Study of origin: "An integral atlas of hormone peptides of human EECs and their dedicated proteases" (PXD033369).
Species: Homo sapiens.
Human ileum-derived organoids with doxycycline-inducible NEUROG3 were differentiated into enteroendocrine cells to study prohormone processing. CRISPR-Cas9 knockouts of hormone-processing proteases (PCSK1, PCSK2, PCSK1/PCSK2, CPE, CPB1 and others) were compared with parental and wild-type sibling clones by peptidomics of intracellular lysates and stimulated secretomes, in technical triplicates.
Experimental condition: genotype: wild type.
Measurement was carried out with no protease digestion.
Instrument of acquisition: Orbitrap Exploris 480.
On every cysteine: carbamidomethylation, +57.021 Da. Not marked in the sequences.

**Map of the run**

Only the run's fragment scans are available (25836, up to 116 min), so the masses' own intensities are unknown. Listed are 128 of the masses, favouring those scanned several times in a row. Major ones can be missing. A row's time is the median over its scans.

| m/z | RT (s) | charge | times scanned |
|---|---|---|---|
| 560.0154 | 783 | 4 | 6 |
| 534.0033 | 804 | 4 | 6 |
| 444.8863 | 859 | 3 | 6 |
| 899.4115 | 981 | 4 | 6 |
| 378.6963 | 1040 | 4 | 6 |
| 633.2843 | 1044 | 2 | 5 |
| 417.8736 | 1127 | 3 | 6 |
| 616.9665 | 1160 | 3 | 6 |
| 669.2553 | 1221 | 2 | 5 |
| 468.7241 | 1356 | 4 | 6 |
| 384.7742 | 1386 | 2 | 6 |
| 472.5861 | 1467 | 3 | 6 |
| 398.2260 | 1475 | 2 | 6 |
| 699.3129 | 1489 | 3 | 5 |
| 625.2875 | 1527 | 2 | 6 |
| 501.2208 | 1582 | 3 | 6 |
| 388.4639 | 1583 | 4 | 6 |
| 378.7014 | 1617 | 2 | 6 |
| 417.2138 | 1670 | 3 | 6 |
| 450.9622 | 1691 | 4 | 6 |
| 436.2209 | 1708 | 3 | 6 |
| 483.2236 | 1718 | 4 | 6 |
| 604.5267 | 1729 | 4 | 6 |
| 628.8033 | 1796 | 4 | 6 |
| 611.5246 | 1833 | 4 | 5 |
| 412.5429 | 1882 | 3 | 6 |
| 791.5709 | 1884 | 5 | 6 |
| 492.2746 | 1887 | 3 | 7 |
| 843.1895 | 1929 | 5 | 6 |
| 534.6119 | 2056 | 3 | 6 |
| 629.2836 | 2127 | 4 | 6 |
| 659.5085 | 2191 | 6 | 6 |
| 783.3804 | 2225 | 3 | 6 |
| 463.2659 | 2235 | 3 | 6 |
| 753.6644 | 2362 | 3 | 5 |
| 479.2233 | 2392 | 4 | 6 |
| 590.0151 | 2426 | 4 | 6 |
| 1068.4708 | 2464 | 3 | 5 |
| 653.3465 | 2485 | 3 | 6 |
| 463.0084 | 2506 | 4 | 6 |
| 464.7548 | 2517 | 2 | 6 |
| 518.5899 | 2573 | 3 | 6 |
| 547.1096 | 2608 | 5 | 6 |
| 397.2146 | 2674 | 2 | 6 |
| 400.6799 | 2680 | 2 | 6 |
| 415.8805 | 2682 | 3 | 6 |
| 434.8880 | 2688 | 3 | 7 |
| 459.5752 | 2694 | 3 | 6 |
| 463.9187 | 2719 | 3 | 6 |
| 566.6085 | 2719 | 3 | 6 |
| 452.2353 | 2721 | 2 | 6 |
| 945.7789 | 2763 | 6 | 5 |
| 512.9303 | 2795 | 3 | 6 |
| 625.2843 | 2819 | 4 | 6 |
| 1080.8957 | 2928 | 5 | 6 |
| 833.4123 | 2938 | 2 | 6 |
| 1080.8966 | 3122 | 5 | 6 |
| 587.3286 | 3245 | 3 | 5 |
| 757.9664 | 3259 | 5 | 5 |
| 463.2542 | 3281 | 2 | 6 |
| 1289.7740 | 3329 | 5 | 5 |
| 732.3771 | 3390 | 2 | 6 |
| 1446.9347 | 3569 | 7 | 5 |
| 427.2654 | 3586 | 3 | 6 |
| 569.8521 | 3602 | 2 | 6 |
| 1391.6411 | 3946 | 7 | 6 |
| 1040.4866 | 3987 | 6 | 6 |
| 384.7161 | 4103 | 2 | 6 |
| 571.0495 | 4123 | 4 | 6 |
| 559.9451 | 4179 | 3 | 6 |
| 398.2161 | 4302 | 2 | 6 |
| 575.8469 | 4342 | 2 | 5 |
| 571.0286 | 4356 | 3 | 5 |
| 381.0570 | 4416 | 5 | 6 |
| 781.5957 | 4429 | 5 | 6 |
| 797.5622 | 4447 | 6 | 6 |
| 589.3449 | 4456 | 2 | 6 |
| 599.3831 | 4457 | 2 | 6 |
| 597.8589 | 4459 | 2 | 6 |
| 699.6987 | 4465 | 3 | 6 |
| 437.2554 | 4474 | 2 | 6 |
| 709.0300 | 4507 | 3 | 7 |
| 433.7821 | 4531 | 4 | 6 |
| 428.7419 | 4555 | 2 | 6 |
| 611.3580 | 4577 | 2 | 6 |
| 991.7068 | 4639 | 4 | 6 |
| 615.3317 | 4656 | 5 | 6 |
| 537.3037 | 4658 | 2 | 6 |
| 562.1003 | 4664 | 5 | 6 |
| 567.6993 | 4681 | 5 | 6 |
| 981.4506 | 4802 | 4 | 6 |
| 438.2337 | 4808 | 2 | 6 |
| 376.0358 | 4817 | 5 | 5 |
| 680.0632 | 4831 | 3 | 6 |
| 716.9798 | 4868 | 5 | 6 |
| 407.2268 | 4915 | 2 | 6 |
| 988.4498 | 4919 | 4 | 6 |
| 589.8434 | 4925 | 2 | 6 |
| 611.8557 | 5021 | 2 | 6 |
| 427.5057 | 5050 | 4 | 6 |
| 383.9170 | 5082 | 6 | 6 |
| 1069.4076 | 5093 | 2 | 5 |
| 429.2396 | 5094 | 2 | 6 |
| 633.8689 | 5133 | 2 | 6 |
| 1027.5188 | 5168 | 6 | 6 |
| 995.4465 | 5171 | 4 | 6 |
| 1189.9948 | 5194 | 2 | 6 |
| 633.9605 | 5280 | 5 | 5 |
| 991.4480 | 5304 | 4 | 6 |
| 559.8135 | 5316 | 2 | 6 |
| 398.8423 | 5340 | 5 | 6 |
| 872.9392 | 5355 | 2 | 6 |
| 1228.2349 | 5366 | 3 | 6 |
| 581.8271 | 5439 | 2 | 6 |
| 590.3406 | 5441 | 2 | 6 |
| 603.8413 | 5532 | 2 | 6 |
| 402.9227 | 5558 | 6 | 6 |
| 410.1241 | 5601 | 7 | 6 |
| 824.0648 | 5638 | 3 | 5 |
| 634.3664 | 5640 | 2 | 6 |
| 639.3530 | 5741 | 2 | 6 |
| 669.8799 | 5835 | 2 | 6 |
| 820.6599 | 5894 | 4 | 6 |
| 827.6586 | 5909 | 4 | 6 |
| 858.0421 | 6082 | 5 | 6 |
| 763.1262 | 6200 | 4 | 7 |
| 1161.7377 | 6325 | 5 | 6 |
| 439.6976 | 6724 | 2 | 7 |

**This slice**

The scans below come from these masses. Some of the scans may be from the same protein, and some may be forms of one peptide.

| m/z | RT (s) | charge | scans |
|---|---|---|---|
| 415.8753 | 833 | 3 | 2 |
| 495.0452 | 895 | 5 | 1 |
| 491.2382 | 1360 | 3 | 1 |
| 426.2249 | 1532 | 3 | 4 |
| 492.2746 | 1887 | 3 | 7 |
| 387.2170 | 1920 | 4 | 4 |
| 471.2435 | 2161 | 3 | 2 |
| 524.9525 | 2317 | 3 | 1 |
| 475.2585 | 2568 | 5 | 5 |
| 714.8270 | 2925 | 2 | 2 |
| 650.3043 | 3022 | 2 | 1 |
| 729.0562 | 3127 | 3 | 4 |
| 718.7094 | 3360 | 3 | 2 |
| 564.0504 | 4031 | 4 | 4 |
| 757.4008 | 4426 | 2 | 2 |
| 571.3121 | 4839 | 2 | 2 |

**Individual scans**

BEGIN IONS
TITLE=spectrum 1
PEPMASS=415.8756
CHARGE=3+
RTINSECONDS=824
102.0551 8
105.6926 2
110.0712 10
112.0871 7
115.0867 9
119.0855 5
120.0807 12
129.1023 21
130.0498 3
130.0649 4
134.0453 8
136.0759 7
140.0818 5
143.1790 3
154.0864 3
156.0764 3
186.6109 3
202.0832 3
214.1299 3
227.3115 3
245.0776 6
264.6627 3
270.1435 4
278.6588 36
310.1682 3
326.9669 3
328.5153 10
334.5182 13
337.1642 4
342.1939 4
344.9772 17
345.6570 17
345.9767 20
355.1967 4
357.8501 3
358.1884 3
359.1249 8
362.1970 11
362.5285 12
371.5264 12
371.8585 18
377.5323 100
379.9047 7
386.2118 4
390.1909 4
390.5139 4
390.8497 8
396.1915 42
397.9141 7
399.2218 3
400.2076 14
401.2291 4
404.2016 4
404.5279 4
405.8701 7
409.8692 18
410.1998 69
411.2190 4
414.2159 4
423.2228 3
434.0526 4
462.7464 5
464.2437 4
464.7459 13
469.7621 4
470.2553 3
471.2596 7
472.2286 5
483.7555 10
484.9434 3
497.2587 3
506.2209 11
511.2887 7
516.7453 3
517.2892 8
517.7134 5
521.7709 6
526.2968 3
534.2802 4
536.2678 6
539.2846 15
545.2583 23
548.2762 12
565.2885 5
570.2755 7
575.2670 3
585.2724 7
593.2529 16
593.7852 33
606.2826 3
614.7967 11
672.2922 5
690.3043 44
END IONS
Candidates: {"RGWRPSSRED": "confident"}
From: Chromogranin-A (CHGA, P10645)
Explained peaks: 102.0551 is E immonium; 112.0871 is R-NH3 immonium; 134.0453 is y1; 214.1299 is b2; 245.0776 is y2-H2O; 270.1435 is b4-NH3++; 278.6588 is b4++; 345.6570 is y6++; 400.2076 is b3; 409.8692 is precursor-H2O+++; 410.1998 is precursor-NH3+++; 414.2159 is b7++; 483.7555 is b8-NH3++; 497.2587 is int(GWRP); 506.2209 is y4; 516.7453 is y8++; 539.2846 is b4-NH3; 545.2583 is y9++; 548.2762 is b9-NH3++; 593.2529 is y5; 672.2922 is y6-H2O; 690.3043 is y6

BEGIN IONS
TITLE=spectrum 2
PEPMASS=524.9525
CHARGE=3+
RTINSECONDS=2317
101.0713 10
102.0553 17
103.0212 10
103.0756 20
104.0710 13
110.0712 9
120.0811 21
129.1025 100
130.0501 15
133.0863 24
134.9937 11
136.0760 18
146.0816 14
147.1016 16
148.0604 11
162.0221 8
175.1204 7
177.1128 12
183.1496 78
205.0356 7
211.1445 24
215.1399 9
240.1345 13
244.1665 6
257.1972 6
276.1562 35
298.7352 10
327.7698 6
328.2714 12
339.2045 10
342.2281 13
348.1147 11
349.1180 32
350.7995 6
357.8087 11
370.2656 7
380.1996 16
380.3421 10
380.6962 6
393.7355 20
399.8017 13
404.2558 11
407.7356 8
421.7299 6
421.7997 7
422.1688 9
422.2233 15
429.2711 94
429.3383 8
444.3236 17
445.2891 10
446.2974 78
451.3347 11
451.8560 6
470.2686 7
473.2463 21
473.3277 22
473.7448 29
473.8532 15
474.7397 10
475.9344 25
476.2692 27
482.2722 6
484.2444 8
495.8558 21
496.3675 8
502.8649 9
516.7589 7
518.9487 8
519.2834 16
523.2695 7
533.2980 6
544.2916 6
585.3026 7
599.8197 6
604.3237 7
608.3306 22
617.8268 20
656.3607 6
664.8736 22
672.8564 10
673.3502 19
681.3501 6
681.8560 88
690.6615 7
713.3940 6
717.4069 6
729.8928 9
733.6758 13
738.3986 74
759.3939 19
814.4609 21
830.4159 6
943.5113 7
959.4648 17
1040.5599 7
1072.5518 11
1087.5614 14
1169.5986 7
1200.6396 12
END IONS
Candidates: {"PLQVRGYPEEKKE": "confident"}
From: Chromogranin-A (CHGA, P10645)
Explained peaks: 101.0713 is Q immonium; 102.0553 is E immonium; 130.0501 is y1-H2O; 136.0760 is Y immonium; 148.0604 is y1; 183.1496 is a2; 211.1445 is b2; 276.1562 is y2; 339.2045 is b3; 380.1996 is y6++; 404.2558 is y3; 407.7356 is b7++; 484.2444 is int(PEEK); 518.9487 is precursor-H2O+++; 519.2834 is precursor-NH3+++; 533.2980 is y4; 585.3026 is b10++; 617.8268 is y10++; 672.8564 is y11-H2O++; 673.3502 is y11-NH3++; 681.8560 is y11++; 713.3940 is b12++; 729.8928 is y12-NH3++; 738.3986 is y12++; 759.3939 is y6; 814.4609 is b7; 1040.5599 is b9; 1169.5986 is b10

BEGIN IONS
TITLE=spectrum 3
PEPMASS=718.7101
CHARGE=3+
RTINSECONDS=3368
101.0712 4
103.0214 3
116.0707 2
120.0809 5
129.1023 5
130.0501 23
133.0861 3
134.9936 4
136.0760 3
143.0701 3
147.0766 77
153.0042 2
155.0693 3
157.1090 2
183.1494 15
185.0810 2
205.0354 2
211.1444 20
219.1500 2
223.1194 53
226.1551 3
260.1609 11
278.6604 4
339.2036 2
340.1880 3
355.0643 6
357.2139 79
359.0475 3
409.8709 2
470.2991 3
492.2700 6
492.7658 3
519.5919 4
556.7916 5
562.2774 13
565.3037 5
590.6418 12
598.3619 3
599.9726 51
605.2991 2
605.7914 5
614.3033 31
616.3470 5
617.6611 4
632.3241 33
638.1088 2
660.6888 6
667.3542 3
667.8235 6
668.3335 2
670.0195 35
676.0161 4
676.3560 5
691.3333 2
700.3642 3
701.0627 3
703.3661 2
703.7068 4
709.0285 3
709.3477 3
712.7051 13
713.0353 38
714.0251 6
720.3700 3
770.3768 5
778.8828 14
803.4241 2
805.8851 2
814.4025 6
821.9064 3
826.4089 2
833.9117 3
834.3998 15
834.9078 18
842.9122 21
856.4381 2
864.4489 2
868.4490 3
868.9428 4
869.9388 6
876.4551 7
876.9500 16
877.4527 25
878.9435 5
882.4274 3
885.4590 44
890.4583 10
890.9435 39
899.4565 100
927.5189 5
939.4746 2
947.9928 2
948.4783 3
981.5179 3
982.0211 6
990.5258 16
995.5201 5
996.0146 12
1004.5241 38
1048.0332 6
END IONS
Candidates: {"RGWRPSSREDSLEAGLPLQ": "confident"}
From: Chromogranin-A (CHGA, P10645)
Explained peaks: 101.0712 is Q immonium; 130.0501 is y1-NH3; 147.0766 is y1; 183.1494 is int(LP-CO); 211.1444 is int(LP); 260.1609 is y2; 278.6604 is b4++; 339.2036 is y3-H2O; 340.1880 is y3-NH3; 357.2139 is y3; 470.2991 is y4; 492.2700 is b8++; 556.7916 is b9++; 598.3619 is y6; 605.2991 is b10-H2O++; 605.7914 is b10-NH3++; 614.3033 is b10++; 712.7051 is precursor-H2O+++; 713.0353 is precursor-NH3+++; 770.3768 is b13-NH3++; 778.8828 is b13++; 805.8851 is b14-NH3++; 814.4025 is b14++; 833.9117 is b15-H2O++; 834.3998 is b15-NH3++; 834.9078 is b15-NH3++ 13C; 842.9122 is b15++; 890.4583 is b16-H2O++; 890.9435 is b16-NH3++; 899.4565 is b16++; 927.5189 is y9; 939.4746 is b17-NH3++; 947.9928 is b17++; 995.5201 is b18-H2O++; 996.0146 is b18-NH3++; 1004.5241 is b18++

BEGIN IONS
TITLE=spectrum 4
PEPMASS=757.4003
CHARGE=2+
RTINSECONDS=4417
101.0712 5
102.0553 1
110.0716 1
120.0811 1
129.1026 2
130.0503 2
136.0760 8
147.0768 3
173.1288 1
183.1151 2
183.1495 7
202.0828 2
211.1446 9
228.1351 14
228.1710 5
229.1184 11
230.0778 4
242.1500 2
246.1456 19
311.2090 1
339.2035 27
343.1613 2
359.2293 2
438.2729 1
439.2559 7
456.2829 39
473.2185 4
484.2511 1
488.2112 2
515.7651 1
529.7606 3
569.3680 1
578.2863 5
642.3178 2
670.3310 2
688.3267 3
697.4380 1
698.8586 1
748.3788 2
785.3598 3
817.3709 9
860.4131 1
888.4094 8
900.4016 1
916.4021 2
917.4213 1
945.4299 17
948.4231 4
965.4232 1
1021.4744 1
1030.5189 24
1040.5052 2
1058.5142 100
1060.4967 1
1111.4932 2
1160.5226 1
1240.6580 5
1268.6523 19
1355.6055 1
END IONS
Candidates: {"SREDSLEAGLPLQV": "confident"}
From: Chromogranin-A (CHGA, P10645)
Explained peaks: 101.0712 is Q immonium; 102.0553 is E immonium; 183.1495 is int(LP-CO); 211.1446 is int(LP); 228.1351 is y2-H2O; 229.1184 is y2-NH3; 242.1500 is int(LQ); 246.1456 is y2; 339.2035 is int(PLQ); 359.2293 is y3; 438.2729 is y4-H2O; 439.2559 is y4-NH3; 456.2829 is y4; 473.2185 is b9++; 488.2112 is b4; 529.7606 is b10++; 569.3680 is y5; 578.2863 is b11++; 688.3267 is b6; 698.8586 is b13++; 817.3709 is b7; 860.4131 is a8; 888.4094 is b8; 945.4299 is b9; 1030.5189 is a10; 1040.5052 is b10-H2O; 1058.5142 is b10; 1240.6580 is a12; 1268.6523 is b12
Probably mixed in: NDLEDKNSPFYYDWHSLQ (3+), giving 147.0768 is y1; 230.0778 is b2; 343.1613 is b3; 484.2511 is y4; 670.3310 is y5; 785.3598 is y6; 916.4021 is b8; 948.4231 is y7; 1111.4932 is y8; 1160.5226 is b10; 1355.6055 is y10

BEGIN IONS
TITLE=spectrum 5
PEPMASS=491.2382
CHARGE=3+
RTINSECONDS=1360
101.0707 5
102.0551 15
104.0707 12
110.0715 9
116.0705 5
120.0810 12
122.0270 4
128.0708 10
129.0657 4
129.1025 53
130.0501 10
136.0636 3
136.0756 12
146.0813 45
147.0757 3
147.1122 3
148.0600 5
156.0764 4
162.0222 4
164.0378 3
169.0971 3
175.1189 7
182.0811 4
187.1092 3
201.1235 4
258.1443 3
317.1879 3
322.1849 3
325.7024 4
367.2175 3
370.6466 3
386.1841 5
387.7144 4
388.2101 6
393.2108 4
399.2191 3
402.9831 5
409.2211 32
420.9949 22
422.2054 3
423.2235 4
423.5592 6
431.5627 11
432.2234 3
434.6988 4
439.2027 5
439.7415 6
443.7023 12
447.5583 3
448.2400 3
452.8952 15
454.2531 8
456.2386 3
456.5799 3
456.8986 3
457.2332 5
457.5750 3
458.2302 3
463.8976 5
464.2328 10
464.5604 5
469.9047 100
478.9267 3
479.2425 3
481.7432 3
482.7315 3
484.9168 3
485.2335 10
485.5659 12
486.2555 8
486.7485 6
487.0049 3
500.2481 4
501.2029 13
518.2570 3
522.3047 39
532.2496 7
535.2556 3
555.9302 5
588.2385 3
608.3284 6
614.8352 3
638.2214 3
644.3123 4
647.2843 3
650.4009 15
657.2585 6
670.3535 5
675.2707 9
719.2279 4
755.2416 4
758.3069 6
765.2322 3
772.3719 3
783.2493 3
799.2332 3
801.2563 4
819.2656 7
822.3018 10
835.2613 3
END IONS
Candidates: {"DNRDSSM[+15.9949]KLSFR": "confident"}
From: Chromogranin-A (CHGA, P10645)
Explained peaks: 120.0810 is F immonium; 175.1189 is y1; 317.1879 is y5-NH3++; 322.1849 is y2; 325.7024 is y5++; 386.1841 is b3; 399.2191 is y6++; 409.2211 is y3; 452.8952 is y11+++; 454.2531 is y8-CH4SO++; 469.9047 is precursor-CH4SO+++; 485.2335 is precursor-H2O+++; 485.5659 is precursor-NH3+++; 486.2555 is y8++; 501.2029 is b4; 522.3047 is y4; 532.2496 is b9++; 535.2556 is y9-NH3++; 588.2385 is b5; 650.4009 is y5; 657.2585 is b6-H2O; 675.2707 is b6; 758.3069 is b7-CH4SO; 822.3018 is b7

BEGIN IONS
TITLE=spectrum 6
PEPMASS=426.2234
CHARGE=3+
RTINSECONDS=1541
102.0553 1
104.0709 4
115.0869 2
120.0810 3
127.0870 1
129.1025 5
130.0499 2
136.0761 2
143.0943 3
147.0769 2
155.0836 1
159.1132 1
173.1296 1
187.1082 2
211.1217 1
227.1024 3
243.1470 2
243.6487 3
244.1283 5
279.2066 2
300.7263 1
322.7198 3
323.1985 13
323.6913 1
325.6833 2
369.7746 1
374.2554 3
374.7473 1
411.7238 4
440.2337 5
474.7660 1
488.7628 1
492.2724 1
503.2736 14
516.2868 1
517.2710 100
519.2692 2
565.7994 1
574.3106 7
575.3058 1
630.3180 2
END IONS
Candidates: {"ARAYGFRGPGPQ": "confident"}
From: Chromogranin-A (CHGA, P10645)
Explained peaks: 120.0810 is F immonium; 127.0870 is int(GP-CO); 130.0499 is y1-NH3; 136.0761 is Y immonium; 147.0769 is y1; 155.0836 is int(GP); 211.1217 is b2-NH3; 227.1024 is y2-NH3; 244.1283 is y2; 411.7238 is b7++; 440.2337 is b8++; 488.7628 is b9++; 517.2710 is b10++; 519.2692 is b5; 565.7994 is b11++

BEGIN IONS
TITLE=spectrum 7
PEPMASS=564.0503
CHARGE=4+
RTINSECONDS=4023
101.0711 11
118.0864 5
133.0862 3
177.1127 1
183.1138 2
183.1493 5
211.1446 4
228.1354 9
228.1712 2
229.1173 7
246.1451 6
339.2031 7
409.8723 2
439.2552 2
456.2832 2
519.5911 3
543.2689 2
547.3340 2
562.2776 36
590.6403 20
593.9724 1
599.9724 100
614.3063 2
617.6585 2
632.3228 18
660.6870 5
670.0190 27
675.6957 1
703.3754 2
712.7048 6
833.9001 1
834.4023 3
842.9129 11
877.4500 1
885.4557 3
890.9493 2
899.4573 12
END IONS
Against scan 3, this peptide measures about 99.06 Da heavier. Shared peaks include scan 3's b10++, b15++ and b16++. Shifted by that mass: scan 3's y1 to 246.1451 (y2 here), y3 to 456.2832 (y4 here).
Candidates: {"RGWRPSSREDSLEAGLPLQV": "fairly confident"}
From: Chromogranin-A (CHGA, P10645)
Explained peaks: 101.0711 is Q immonium; 118.0864 is y1; 183.1493 is int(LP-CO); 211.1446 is int(LP); 228.1354 is y2-H2O; 229.1173 is y2-NH3; 246.1451 is y2; 339.2031 is int(PLQ); 409.8723 is b10+++; 439.2552 is y4-NH3; 456.2832 is y4; 519.5911 is b13+++; 543.2689 is b14+++; 562.2776 is b15+++; 599.9724 is b16+++; 614.3063 is b10++; 632.3228 is b17+++; 670.0190 is b18+++; 712.7048 is b19+++; 833.9001 is b15-H2O++; 834.4023 is b15-NH3++; 842.9129 is b15++; 890.9493 is b16-NH3++; 899.4573 is b16++

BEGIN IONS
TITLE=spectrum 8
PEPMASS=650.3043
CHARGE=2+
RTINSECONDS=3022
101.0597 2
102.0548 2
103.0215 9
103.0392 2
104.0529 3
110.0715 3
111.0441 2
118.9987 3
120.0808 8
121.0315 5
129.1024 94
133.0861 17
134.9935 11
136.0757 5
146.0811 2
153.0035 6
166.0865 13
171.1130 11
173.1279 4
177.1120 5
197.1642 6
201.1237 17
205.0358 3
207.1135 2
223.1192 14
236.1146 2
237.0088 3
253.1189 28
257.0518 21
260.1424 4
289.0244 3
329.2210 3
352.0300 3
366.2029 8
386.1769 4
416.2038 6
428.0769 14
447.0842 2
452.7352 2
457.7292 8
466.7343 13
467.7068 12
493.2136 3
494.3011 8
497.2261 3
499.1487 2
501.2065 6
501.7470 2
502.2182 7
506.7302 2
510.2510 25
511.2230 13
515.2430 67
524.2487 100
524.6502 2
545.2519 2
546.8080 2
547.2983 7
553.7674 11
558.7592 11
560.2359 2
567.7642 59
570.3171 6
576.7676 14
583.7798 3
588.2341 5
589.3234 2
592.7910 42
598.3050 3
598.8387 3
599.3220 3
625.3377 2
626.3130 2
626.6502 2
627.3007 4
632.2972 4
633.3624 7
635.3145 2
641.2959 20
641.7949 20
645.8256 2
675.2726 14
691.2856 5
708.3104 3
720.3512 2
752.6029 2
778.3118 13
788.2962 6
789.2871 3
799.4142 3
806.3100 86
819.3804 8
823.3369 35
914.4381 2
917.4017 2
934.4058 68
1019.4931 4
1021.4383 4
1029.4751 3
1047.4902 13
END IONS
Compared with scan 5, this peptide measures about 172.10 Da lighter. Shared peaks include that scan's b3, b4, b5 and b6.
Candidates: {"DNRDSSMKLSF": "confident"}
From: Chromogranin-A (CHGA, P10645)
Explained peaks: 104.0529 is M immonium; 120.0808 is F immonium; 166.0865 is y1; 173.1279 is int(LS-CO); 201.1237 is int(LS); 253.1189 is y2; 260.1424 is int(MK); 329.2210 is int(KLS); 366.2029 is y3; 386.1769 is b3; 467.7068 is b8++; 494.3011 is y4; 501.2065 is b4; 515.2430 is b9-H2O++; 524.2487 is b9++; 558.7592 is b10-H2O++; 567.7642 is b10++; 583.7798 is y10-H2O++; 588.2341 is b5; 592.7910 is y10++; 625.3377 is y5; 641.2959 is precursor-H2O++; 641.7949 is precursor-NH3++; 675.2726 is b6; 778.3118 is a7; 788.2962 is b7-H2O; 789.2871 is b7-NH3; 806.3100 is b7; 914.4381 is y8; 934.4058 is b8; 1019.4931 is a9; 1029.4751 is b9-H2O; 1047.4902 is b9

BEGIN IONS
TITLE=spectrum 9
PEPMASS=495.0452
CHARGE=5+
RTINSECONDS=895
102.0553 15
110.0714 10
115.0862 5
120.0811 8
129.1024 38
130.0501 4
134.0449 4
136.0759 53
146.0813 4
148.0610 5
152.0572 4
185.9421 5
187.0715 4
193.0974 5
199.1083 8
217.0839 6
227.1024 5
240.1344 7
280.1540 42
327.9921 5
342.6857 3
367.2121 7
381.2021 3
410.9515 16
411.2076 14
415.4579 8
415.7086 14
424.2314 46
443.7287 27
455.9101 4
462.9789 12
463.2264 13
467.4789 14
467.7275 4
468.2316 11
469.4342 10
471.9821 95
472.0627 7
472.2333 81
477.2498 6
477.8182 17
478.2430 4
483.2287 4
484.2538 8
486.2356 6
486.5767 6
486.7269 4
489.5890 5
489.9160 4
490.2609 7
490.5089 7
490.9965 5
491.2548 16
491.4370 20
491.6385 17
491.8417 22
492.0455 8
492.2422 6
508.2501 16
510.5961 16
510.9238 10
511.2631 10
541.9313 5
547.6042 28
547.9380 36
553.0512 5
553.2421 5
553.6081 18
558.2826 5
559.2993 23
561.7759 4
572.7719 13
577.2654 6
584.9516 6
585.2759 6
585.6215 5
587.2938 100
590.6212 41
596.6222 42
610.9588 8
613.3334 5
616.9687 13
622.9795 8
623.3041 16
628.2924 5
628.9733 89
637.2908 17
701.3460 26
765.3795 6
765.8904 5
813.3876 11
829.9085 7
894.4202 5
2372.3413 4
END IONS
Candidates: {"[-17.0265]-QVRGYPEEKKEEEGSANRRPE": "confident"}
From: Chromogranin-A (CHGA, P10645)
Explained peaks: 102.0553 is E immonium; 130.0501 is y1-H2O; 136.0759 is Y immonium; 148.0610 is y1; 187.0715 is int(EG); 193.0974 is b2-H2O; 227.1024 is y2-H2O; 367.2121 is b3; 424.2314 is b4; 443.7287 is y8++; 486.2356 is b12+++; 491.4370 is precursor-H2O^5; 491.6385 is precursor-NH3^5; 491.8417 is precursor-NH3^5 13C; 492.0455 is precursor-NH3^5 13C2; 492.2422 is precursor-NH3^5 13C3; 508.2501 is y9++; 510.5961 is y13+++; 553.6081 is y14+++; 559.2993 is a5; 572.7719 is y10++; 577.2654 is b15+++; 587.2938 is b5; 596.6222 is y15+++; 628.2924 is y11-H2O++; 628.9733 is y16+++; 637.2908 is y11++; 701.3460 is y12++; 765.3795 is y13++; 813.3876 is b7; 829.9085 is y14++; 894.4202 is y15++

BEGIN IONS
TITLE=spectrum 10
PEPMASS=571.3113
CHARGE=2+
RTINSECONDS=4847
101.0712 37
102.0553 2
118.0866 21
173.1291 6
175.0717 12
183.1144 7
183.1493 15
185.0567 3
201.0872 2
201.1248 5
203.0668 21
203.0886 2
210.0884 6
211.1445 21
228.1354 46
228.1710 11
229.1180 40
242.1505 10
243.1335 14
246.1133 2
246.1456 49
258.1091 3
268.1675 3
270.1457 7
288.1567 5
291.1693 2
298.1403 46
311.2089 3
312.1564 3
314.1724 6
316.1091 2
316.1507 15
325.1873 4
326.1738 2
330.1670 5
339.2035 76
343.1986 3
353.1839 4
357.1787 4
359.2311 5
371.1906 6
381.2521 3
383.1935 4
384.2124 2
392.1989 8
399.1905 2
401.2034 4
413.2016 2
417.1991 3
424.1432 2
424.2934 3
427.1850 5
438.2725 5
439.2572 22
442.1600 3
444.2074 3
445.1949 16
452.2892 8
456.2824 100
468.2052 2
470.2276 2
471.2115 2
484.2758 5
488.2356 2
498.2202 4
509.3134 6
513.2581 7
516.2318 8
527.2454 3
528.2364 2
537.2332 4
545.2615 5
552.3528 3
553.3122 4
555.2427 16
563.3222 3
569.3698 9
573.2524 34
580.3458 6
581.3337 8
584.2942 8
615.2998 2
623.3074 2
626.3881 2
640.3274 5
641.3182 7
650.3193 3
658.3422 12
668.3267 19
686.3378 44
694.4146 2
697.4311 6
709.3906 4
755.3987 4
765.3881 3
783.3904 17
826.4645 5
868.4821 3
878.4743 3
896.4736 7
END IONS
Relative to scan 4, the neutral mass is about 372.18 Da lighter. The peaks in common include that scan's y2, y3, y4 and y5. Shifted by that mass: that scan's b6 to 316.1507 (b3 here), b7 to 445.1949 (b4 here), b8 to 516.2318 (b5 here), b9 to 573.2524 (b6 here), b10 to 686.3378 (b7 here).
Candidates: {"DSLEAGLPLQV": "confident"}
From: Chromogranin-A (CHGA, P10645)
Explained peaks: 101.0712 is Q immonium; 102.0553 is E immonium; 118.0866 is y1; 173.1291 is int(SL-CO); 175.0717 is a2; 183.1144 is int(SL-H2O); 183.1493 is int(LP-CO); 185.0567 is b2-H2O; 201.0872 is int(EA); 201.1248 is int(SL); 203.0668 is b2; 211.1445 is int(LP); 228.1354 is y2-H2O; 229.1180 is y2-NH3; 242.1505 is int(LQ); 243.1335 is int(LE); 246.1456 is y2; 258.1091 is int(EAG); 268.1675 is int(GLP); 288.1567 is a3; 298.1403 is b3-H2O; 312.1564 is int(SLE-H2O); 314.1724 is int(LEA); 316.1507 is b3; 330.1670 is int(SLE); 339.2035 is int(PLQ); 359.2311 is y3; 371.1906 is int(LEAG); 381.2521 is int(GLPL); 401.2034 is int(SLEA); 417.1991 is a4; 427.1850 is b4-H2O; 438.2725 is y4-H2O; 439.2572 is y4-NH3; 445.1949 is b4; 452.2892 is int(LPLQ); 456.2824 is y4; 488.2356 is a5; 498.2202 is b5-H2O; 516.2318 is b5; 545.2615 is a6; 555.2427 is b6-H2O; 569.3698 is y5; 573.2524 is b6; 626.3881 is y6; 658.3422 is a7; 668.3267 is b7-H2O; 686.3378 is b7; 697.4311 is y7; 755.3987 is a8; 783.3904 is b8; 826.4645 is y8; 868.4821 is a9; 896.4736 is b9

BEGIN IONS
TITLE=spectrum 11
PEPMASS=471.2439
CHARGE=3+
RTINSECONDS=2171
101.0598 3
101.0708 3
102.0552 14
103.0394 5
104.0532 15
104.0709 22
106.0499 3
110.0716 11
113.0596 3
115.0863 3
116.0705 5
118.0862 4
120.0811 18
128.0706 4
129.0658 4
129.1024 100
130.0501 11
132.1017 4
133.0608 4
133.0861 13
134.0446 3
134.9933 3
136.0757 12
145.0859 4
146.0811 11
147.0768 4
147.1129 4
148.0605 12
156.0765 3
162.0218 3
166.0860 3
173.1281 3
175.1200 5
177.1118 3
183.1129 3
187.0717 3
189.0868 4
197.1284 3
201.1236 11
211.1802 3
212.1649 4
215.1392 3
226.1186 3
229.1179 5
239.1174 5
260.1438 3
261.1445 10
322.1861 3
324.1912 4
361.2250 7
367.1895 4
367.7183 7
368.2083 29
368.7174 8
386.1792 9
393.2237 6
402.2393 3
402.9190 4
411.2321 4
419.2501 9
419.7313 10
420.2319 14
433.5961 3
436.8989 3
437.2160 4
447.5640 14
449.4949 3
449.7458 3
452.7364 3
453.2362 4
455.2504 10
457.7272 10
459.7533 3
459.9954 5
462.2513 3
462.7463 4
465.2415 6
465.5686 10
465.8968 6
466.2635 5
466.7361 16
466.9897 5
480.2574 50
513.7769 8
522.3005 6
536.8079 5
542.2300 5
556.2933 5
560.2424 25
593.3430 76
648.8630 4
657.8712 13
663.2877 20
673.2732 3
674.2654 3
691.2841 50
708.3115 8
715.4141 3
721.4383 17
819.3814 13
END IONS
Candidates: {"NRDSSMKLSFRA": "confident"}
From: Chromogranin-A (CHGA, P10645)
Explained peaks: 104.0532 is M immonium; 120.0811 is F immonium; 361.2250 is y6++; 386.1792 is b3; 393.2237 is y3; 457.7272 is b8-H2O++; 462.2513 is y4-H2O; 465.2415 is precursor-H2O+++; 465.5686 is precursor-NH3+++; 466.7361 is b8++; 480.2574 is y4; 513.7769 is y9++; 542.2300 is b5-H2O; 560.2424 is b5; 593.3430 is y5; 663.2877 is a6; 673.2732 is b6-H2O; 674.2654 is b6-NH3; 691.2841 is b6; 721.4383 is y6; 819.3814 is b7

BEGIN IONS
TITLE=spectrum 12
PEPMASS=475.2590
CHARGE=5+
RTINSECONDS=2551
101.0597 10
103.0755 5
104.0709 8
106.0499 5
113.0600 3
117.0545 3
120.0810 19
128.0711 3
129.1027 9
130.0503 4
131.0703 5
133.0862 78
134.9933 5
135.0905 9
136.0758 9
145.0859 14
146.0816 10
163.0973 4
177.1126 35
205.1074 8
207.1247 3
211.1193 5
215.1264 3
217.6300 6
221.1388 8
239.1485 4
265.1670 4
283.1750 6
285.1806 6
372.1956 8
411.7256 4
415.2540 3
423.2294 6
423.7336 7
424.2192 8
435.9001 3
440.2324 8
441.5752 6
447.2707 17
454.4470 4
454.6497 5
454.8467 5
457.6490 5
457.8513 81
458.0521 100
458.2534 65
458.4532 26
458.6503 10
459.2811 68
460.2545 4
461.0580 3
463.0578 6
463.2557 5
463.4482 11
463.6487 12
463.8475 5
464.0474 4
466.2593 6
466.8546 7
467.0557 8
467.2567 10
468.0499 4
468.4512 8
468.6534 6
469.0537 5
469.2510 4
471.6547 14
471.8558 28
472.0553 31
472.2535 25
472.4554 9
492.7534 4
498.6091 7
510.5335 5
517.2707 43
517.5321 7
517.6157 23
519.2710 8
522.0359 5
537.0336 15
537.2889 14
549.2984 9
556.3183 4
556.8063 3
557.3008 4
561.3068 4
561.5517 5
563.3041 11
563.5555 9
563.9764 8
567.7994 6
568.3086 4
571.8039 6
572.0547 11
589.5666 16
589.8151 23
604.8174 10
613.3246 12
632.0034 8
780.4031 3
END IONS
Compared with scan 6, this peptide measures about 1095.61 Da heavier. The peaks in common include that scan's b5, b7++, b8++ and b10++.
Candidates: {"ARAYGFRGPGPQLRRGWRPSS": "leaning"}
From: Chromogranin-A (CHGA, P10645), if the peptide is right
Explained peaks: 106.0499 is y1; 120.0810 is F immonium; 136.0758 is Y immonium; 211.1193 is b2-NH3; 411.7256 is b7++; 423.2294 is y7++; 440.2324 is b8++; 466.2593 is y12+++; 471.6547 is precursor-H2O^5; 471.8558 is precursor-NH3^5; 472.0553 is precursor-NH3^5 13C; 472.2535 is precursor-NH3^5 13C2; 472.4554 is precursor-NH3^5 13C3; 492.7534 is y8-NH3++; 498.6091 is y13+++; 517.2707 is b10++; 517.6157 is y14+++; 519.2710 is b5; 549.2984 is y9-NH3++; 613.3246 is y10-NH3++

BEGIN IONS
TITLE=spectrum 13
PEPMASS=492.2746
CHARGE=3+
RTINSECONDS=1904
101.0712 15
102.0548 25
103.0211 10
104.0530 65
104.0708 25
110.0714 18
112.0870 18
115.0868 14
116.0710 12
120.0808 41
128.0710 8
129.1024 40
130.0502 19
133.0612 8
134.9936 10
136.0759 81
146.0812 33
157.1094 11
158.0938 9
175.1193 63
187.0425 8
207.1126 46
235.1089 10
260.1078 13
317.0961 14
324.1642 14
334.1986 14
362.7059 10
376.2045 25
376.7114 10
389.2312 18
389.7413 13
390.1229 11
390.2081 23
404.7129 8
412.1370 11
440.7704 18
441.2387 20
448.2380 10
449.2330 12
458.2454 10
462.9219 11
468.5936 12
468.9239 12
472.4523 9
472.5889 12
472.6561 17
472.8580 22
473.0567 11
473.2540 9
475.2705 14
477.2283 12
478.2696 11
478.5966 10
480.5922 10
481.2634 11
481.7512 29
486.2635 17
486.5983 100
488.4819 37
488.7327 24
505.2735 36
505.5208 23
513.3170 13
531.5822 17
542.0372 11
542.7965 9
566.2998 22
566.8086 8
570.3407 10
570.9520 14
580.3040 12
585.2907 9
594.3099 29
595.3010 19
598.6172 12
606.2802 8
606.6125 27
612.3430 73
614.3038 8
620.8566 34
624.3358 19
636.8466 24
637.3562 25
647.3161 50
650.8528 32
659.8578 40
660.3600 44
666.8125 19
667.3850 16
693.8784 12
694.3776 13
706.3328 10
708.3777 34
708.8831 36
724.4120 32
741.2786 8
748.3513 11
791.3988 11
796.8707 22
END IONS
Candidates: {"RAYGFRGPGPQLR": "confident"}
From: Chromogranin-A (CHGA, P10645)
Explained peaks: 101.0712 is Q immonium; 112.0870 is R-NH3 immonium; 120.0808 is F immonium; 136.0759 is Y immonium; 157.1094 is y1-H2O; 158.0938 is y1-NH3; 175.1193 is y1; 334.1986 is y6++; 362.7059 is y7++; 376.2045 is b6++; 404.7129 is b7++; 448.2380 is b4; 481.7512 is b9++; 486.2635 is precursor-H2O+++; 486.5983 is precursor-NH3+++; 513.3170 is y4; 542.7965 is y10++; 570.3407 is y5; 594.3099 is b11++; 595.3010 is b5; 624.3358 is y11++; 650.8528 is b12++; 659.8578 is y12++; 660.3600 is y12++ 13C; 667.3850 is y6; 724.4120 is y7; 791.3988 is b7-NH3

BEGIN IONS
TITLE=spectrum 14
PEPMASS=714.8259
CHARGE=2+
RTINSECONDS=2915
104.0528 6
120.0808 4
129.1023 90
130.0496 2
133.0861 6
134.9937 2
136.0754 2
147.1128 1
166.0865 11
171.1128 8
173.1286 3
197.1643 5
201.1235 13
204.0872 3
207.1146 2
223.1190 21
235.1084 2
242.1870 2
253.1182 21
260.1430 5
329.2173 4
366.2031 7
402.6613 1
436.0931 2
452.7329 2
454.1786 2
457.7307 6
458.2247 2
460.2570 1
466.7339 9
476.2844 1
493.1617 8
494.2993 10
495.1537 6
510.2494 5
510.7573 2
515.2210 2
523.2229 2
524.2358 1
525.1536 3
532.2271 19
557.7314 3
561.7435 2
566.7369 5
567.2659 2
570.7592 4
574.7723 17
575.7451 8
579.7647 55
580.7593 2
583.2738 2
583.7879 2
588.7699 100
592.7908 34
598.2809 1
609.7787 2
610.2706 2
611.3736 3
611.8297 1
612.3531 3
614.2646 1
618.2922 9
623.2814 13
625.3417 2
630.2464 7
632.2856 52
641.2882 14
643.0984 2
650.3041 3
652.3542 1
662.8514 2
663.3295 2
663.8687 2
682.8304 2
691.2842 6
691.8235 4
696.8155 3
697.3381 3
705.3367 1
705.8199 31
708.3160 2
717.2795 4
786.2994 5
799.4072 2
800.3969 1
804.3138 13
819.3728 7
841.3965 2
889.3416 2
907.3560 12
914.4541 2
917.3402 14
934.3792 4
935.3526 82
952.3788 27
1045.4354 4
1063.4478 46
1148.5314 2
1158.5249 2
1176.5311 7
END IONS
Compared with scan 8, the neutral mass is about 129.04 Da heavier. Recurring here: that scan's y1, y2, y3, y4, y5 and y10++. Shifted by that mass: that scan's b3 to 515.2210 (b4 here), b4 to 630.2464 (b5 here), b5 to 717.2795 (b6 here), b6 to 804.3138 (b7 here), b7 to 935.3526 (b8 here).
Candidates: {"EDNRDSSMKLSF": "confident"}
From: Chromogranin-A (CHGA, P10645)
Explained peaks: 104.0528 is M immonium; 120.0808 is F immonium; 166.0865 is y1; 173.1286 is int(LS-CO); 201.1235 is int(LS); 235.1084 is y2-H2O; 242.1870 is int(KL); 253.1182 is y2; 260.1430 is int(MK); 329.2173 is int(KLS); 366.2031 is y3; 402.6613 is b7++; 460.2570 is int(SMKL); 476.2844 is y4-H2O; 494.2993 is y4; 515.2210 is b4; 523.2229 is b9-H2O++; 532.2271 is b9++; 579.7647 is b10-H2O++; 583.7879 is y10-H2O++; 588.7699 is b10++; 592.7908 is y10++; 623.2814 is b11-H2O++; 625.3417 is y5; 630.2464 is b5; 632.2856 is b11++; 650.3041 is y11++; 705.8199 is precursor-H2O++; 717.2795 is b6; 786.2994 is b7-H2O; 799.4072 is y7; 804.3138 is b7; 907.3560 is a8; 917.3402 is b8-H2O; 935.3526 is b8; 1045.4354 is b9-H2O; 1063.4478 is b9; 1148.5314 is a10; 1158.5249 is b10-H2O; 1176.5311 is b10

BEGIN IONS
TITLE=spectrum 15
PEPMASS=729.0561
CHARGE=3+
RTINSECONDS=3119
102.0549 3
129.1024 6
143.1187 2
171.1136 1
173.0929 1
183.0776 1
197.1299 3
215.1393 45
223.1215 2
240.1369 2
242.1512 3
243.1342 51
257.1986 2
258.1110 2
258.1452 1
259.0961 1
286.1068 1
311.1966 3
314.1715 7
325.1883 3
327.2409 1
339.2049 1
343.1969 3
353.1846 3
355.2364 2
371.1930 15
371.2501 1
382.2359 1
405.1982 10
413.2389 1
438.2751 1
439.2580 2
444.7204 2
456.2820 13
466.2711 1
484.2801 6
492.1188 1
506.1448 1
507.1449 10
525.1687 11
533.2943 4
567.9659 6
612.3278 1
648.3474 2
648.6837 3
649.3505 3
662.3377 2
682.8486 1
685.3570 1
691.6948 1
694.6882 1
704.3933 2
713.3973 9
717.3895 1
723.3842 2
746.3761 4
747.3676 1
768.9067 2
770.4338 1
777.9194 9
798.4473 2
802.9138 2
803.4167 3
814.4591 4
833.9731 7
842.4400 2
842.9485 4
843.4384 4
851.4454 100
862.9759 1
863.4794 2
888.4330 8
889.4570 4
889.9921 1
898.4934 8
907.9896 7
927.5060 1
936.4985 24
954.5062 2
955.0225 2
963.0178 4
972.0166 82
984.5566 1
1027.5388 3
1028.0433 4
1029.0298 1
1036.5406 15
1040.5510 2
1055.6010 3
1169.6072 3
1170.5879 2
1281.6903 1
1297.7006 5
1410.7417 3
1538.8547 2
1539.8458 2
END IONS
Candidates: {"LEAGLPLQVRGYPEEKKEE": "confident"}
From: Chromogranin-A (CHGA, P10645)
Explained peaks: 102.0549 is E immonium; 143.1187 is int(GL-CO); 171.1136 is int(GL); 215.1393 is a2; 242.1512 is int(LQ); 243.1342 is b2; 257.1986 is int(KK); 258.1110 is int(EAG); 258.1452 is y4-H2O++; 259.0961 is y2-H2O; 314.1715 is b3; 339.2049 is int(PLQ); 343.1969 is a4; 353.1846 is b4-H2O; 371.1930 is b4; 405.1982 is y3; 438.2751 is int(PLQV); 444.7204 is y7++; 456.2820 is a5; 466.2711 is b5-H2O; 484.2801 is b5; 533.2943 is y4; 648.3474 is y17+++; 648.6837 is y17+++ 13C; 662.3377 is y5; 723.3842 is precursor-NH3+++; 746.3761 is y12++; 802.9138 is y13++; 803.4167 is y13++ 13C; 842.4400 is y14-H2O++; 842.9485 is y14-H2O++ 13C; 851.4454 is y14++; 888.4330 is y7; 907.9896 is y15++; 936.4985 is y16++; 963.0178 is y17-H2O++; 972.0166 is y17++; 1027.5388 is y18-H2O++; 1028.0433 is y18-H2O++ 13C; 1036.5406 is y18++

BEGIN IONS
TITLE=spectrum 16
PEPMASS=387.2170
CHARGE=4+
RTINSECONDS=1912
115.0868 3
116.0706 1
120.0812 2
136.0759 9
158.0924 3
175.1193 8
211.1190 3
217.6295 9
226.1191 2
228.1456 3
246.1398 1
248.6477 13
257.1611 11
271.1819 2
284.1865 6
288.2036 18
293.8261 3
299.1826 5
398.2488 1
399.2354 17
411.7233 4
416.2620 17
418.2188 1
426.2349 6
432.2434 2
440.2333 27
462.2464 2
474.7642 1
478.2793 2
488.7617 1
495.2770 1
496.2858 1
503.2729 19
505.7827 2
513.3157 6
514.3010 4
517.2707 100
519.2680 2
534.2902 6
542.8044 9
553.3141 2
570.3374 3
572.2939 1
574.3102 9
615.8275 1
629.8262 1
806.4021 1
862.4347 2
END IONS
Relative to scan 13, the neutral mass is about 71.04 Da heavier. Shared peaks include that scan's y1, y4, y5 and y10++. Shifted by that mass, divided by the ion's charge: that scan's b4 to 519.2680 (b5 here), b6++ to 411.7233 (b7++ here), b7++ to 440.2333 (b8++ here), b9++ to 517.2707 (b10++ here), b11++ to 629.8262 (b12++ here).
Candidates: {"ARAYGFRGPGPQLR": "confident"}
From: Chromogranin-A (CHGA, P10645)
Explained peaks: 120.0812 is F immonium; 136.0759 is Y immonium; 158.0924 is y1-NH3; 175.1193 is y1; 211.1190 is b2-NH3; 226.1191 is int(PQ); 228.1456 is b2; 248.6477 is y4-NH3++; 257.1611 is y4++; 288.2036 is y2; 293.8261 is b8+++; 299.1826 is b3; 398.2488 is y3-H2O; 399.2354 is y3-NH3; 411.7233 is b7++; 416.2620 is y3; 418.2188 is int(GFRG); 432.2434 is y8-NH3++; 440.2333 is b8++; 462.2464 is b4; 488.7617 is b9++; 496.2858 is y4-NH3; 505.7827 is y9-NH3++; 513.3157 is y4; 517.2707 is b10++; 519.2680 is b5; 534.2902 is y10-NH3++; 542.8044 is y10++; 553.3141 is y5-NH3; 570.3374 is y5; 615.8275 is y11-NH3++; 629.8262 is b12++; 862.4347 is b8-NH3

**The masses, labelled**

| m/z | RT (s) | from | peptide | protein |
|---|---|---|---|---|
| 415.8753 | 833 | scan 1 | RGWRPSSRED | CHGA |
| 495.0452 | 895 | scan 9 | [-17.0265]-QVRGYPEEKKEEEGSANRRPE | CHGA |
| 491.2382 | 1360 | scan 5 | DNRDSSM[+15.9949]KLSFR | CHGA |
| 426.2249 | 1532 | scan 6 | ARAYGFRGPGPQ | CHGA |
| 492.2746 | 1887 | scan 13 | RAYGFRGPGPQLR | CHGA |
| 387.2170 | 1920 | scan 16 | ARAYGFRGPGPQLR | CHGA |
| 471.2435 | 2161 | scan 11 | NRDSSMKLSFRA | CHGA |
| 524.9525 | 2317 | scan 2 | PLQVRGYPEEKKE | CHGA |
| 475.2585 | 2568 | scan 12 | ARAYGFRGPGPQLRRGWRPSS (uncertain) | CHGA, if the peptide is right |
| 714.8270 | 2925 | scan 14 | EDNRDSSMKLSF | CHGA |
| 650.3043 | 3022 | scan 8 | DNRDSSMKLSF | CHGA |
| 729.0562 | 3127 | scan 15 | LEAGLPLQVRGYPEEKKEE | CHGA |
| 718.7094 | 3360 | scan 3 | RGWRPSSREDSLEAGLPLQ | CHGA |
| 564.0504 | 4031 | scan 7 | RGWRPSSREDSLEAGLPLQV | CHGA |
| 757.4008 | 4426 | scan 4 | SREDSLEAGLPLQV | CHGA |
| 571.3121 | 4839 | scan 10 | DSLEAGLPLQV | CHGA |

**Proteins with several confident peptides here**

- Scans 1, 2, 3, 4, 5, 6, 7, 8, 9, 10, 11, 13, 14, 15 and 16: 15 peptides of Chromogranin-A (CHGA, P10645). These scans cover residues 365-430 of its 457 residues. Scan 12 may belong here too.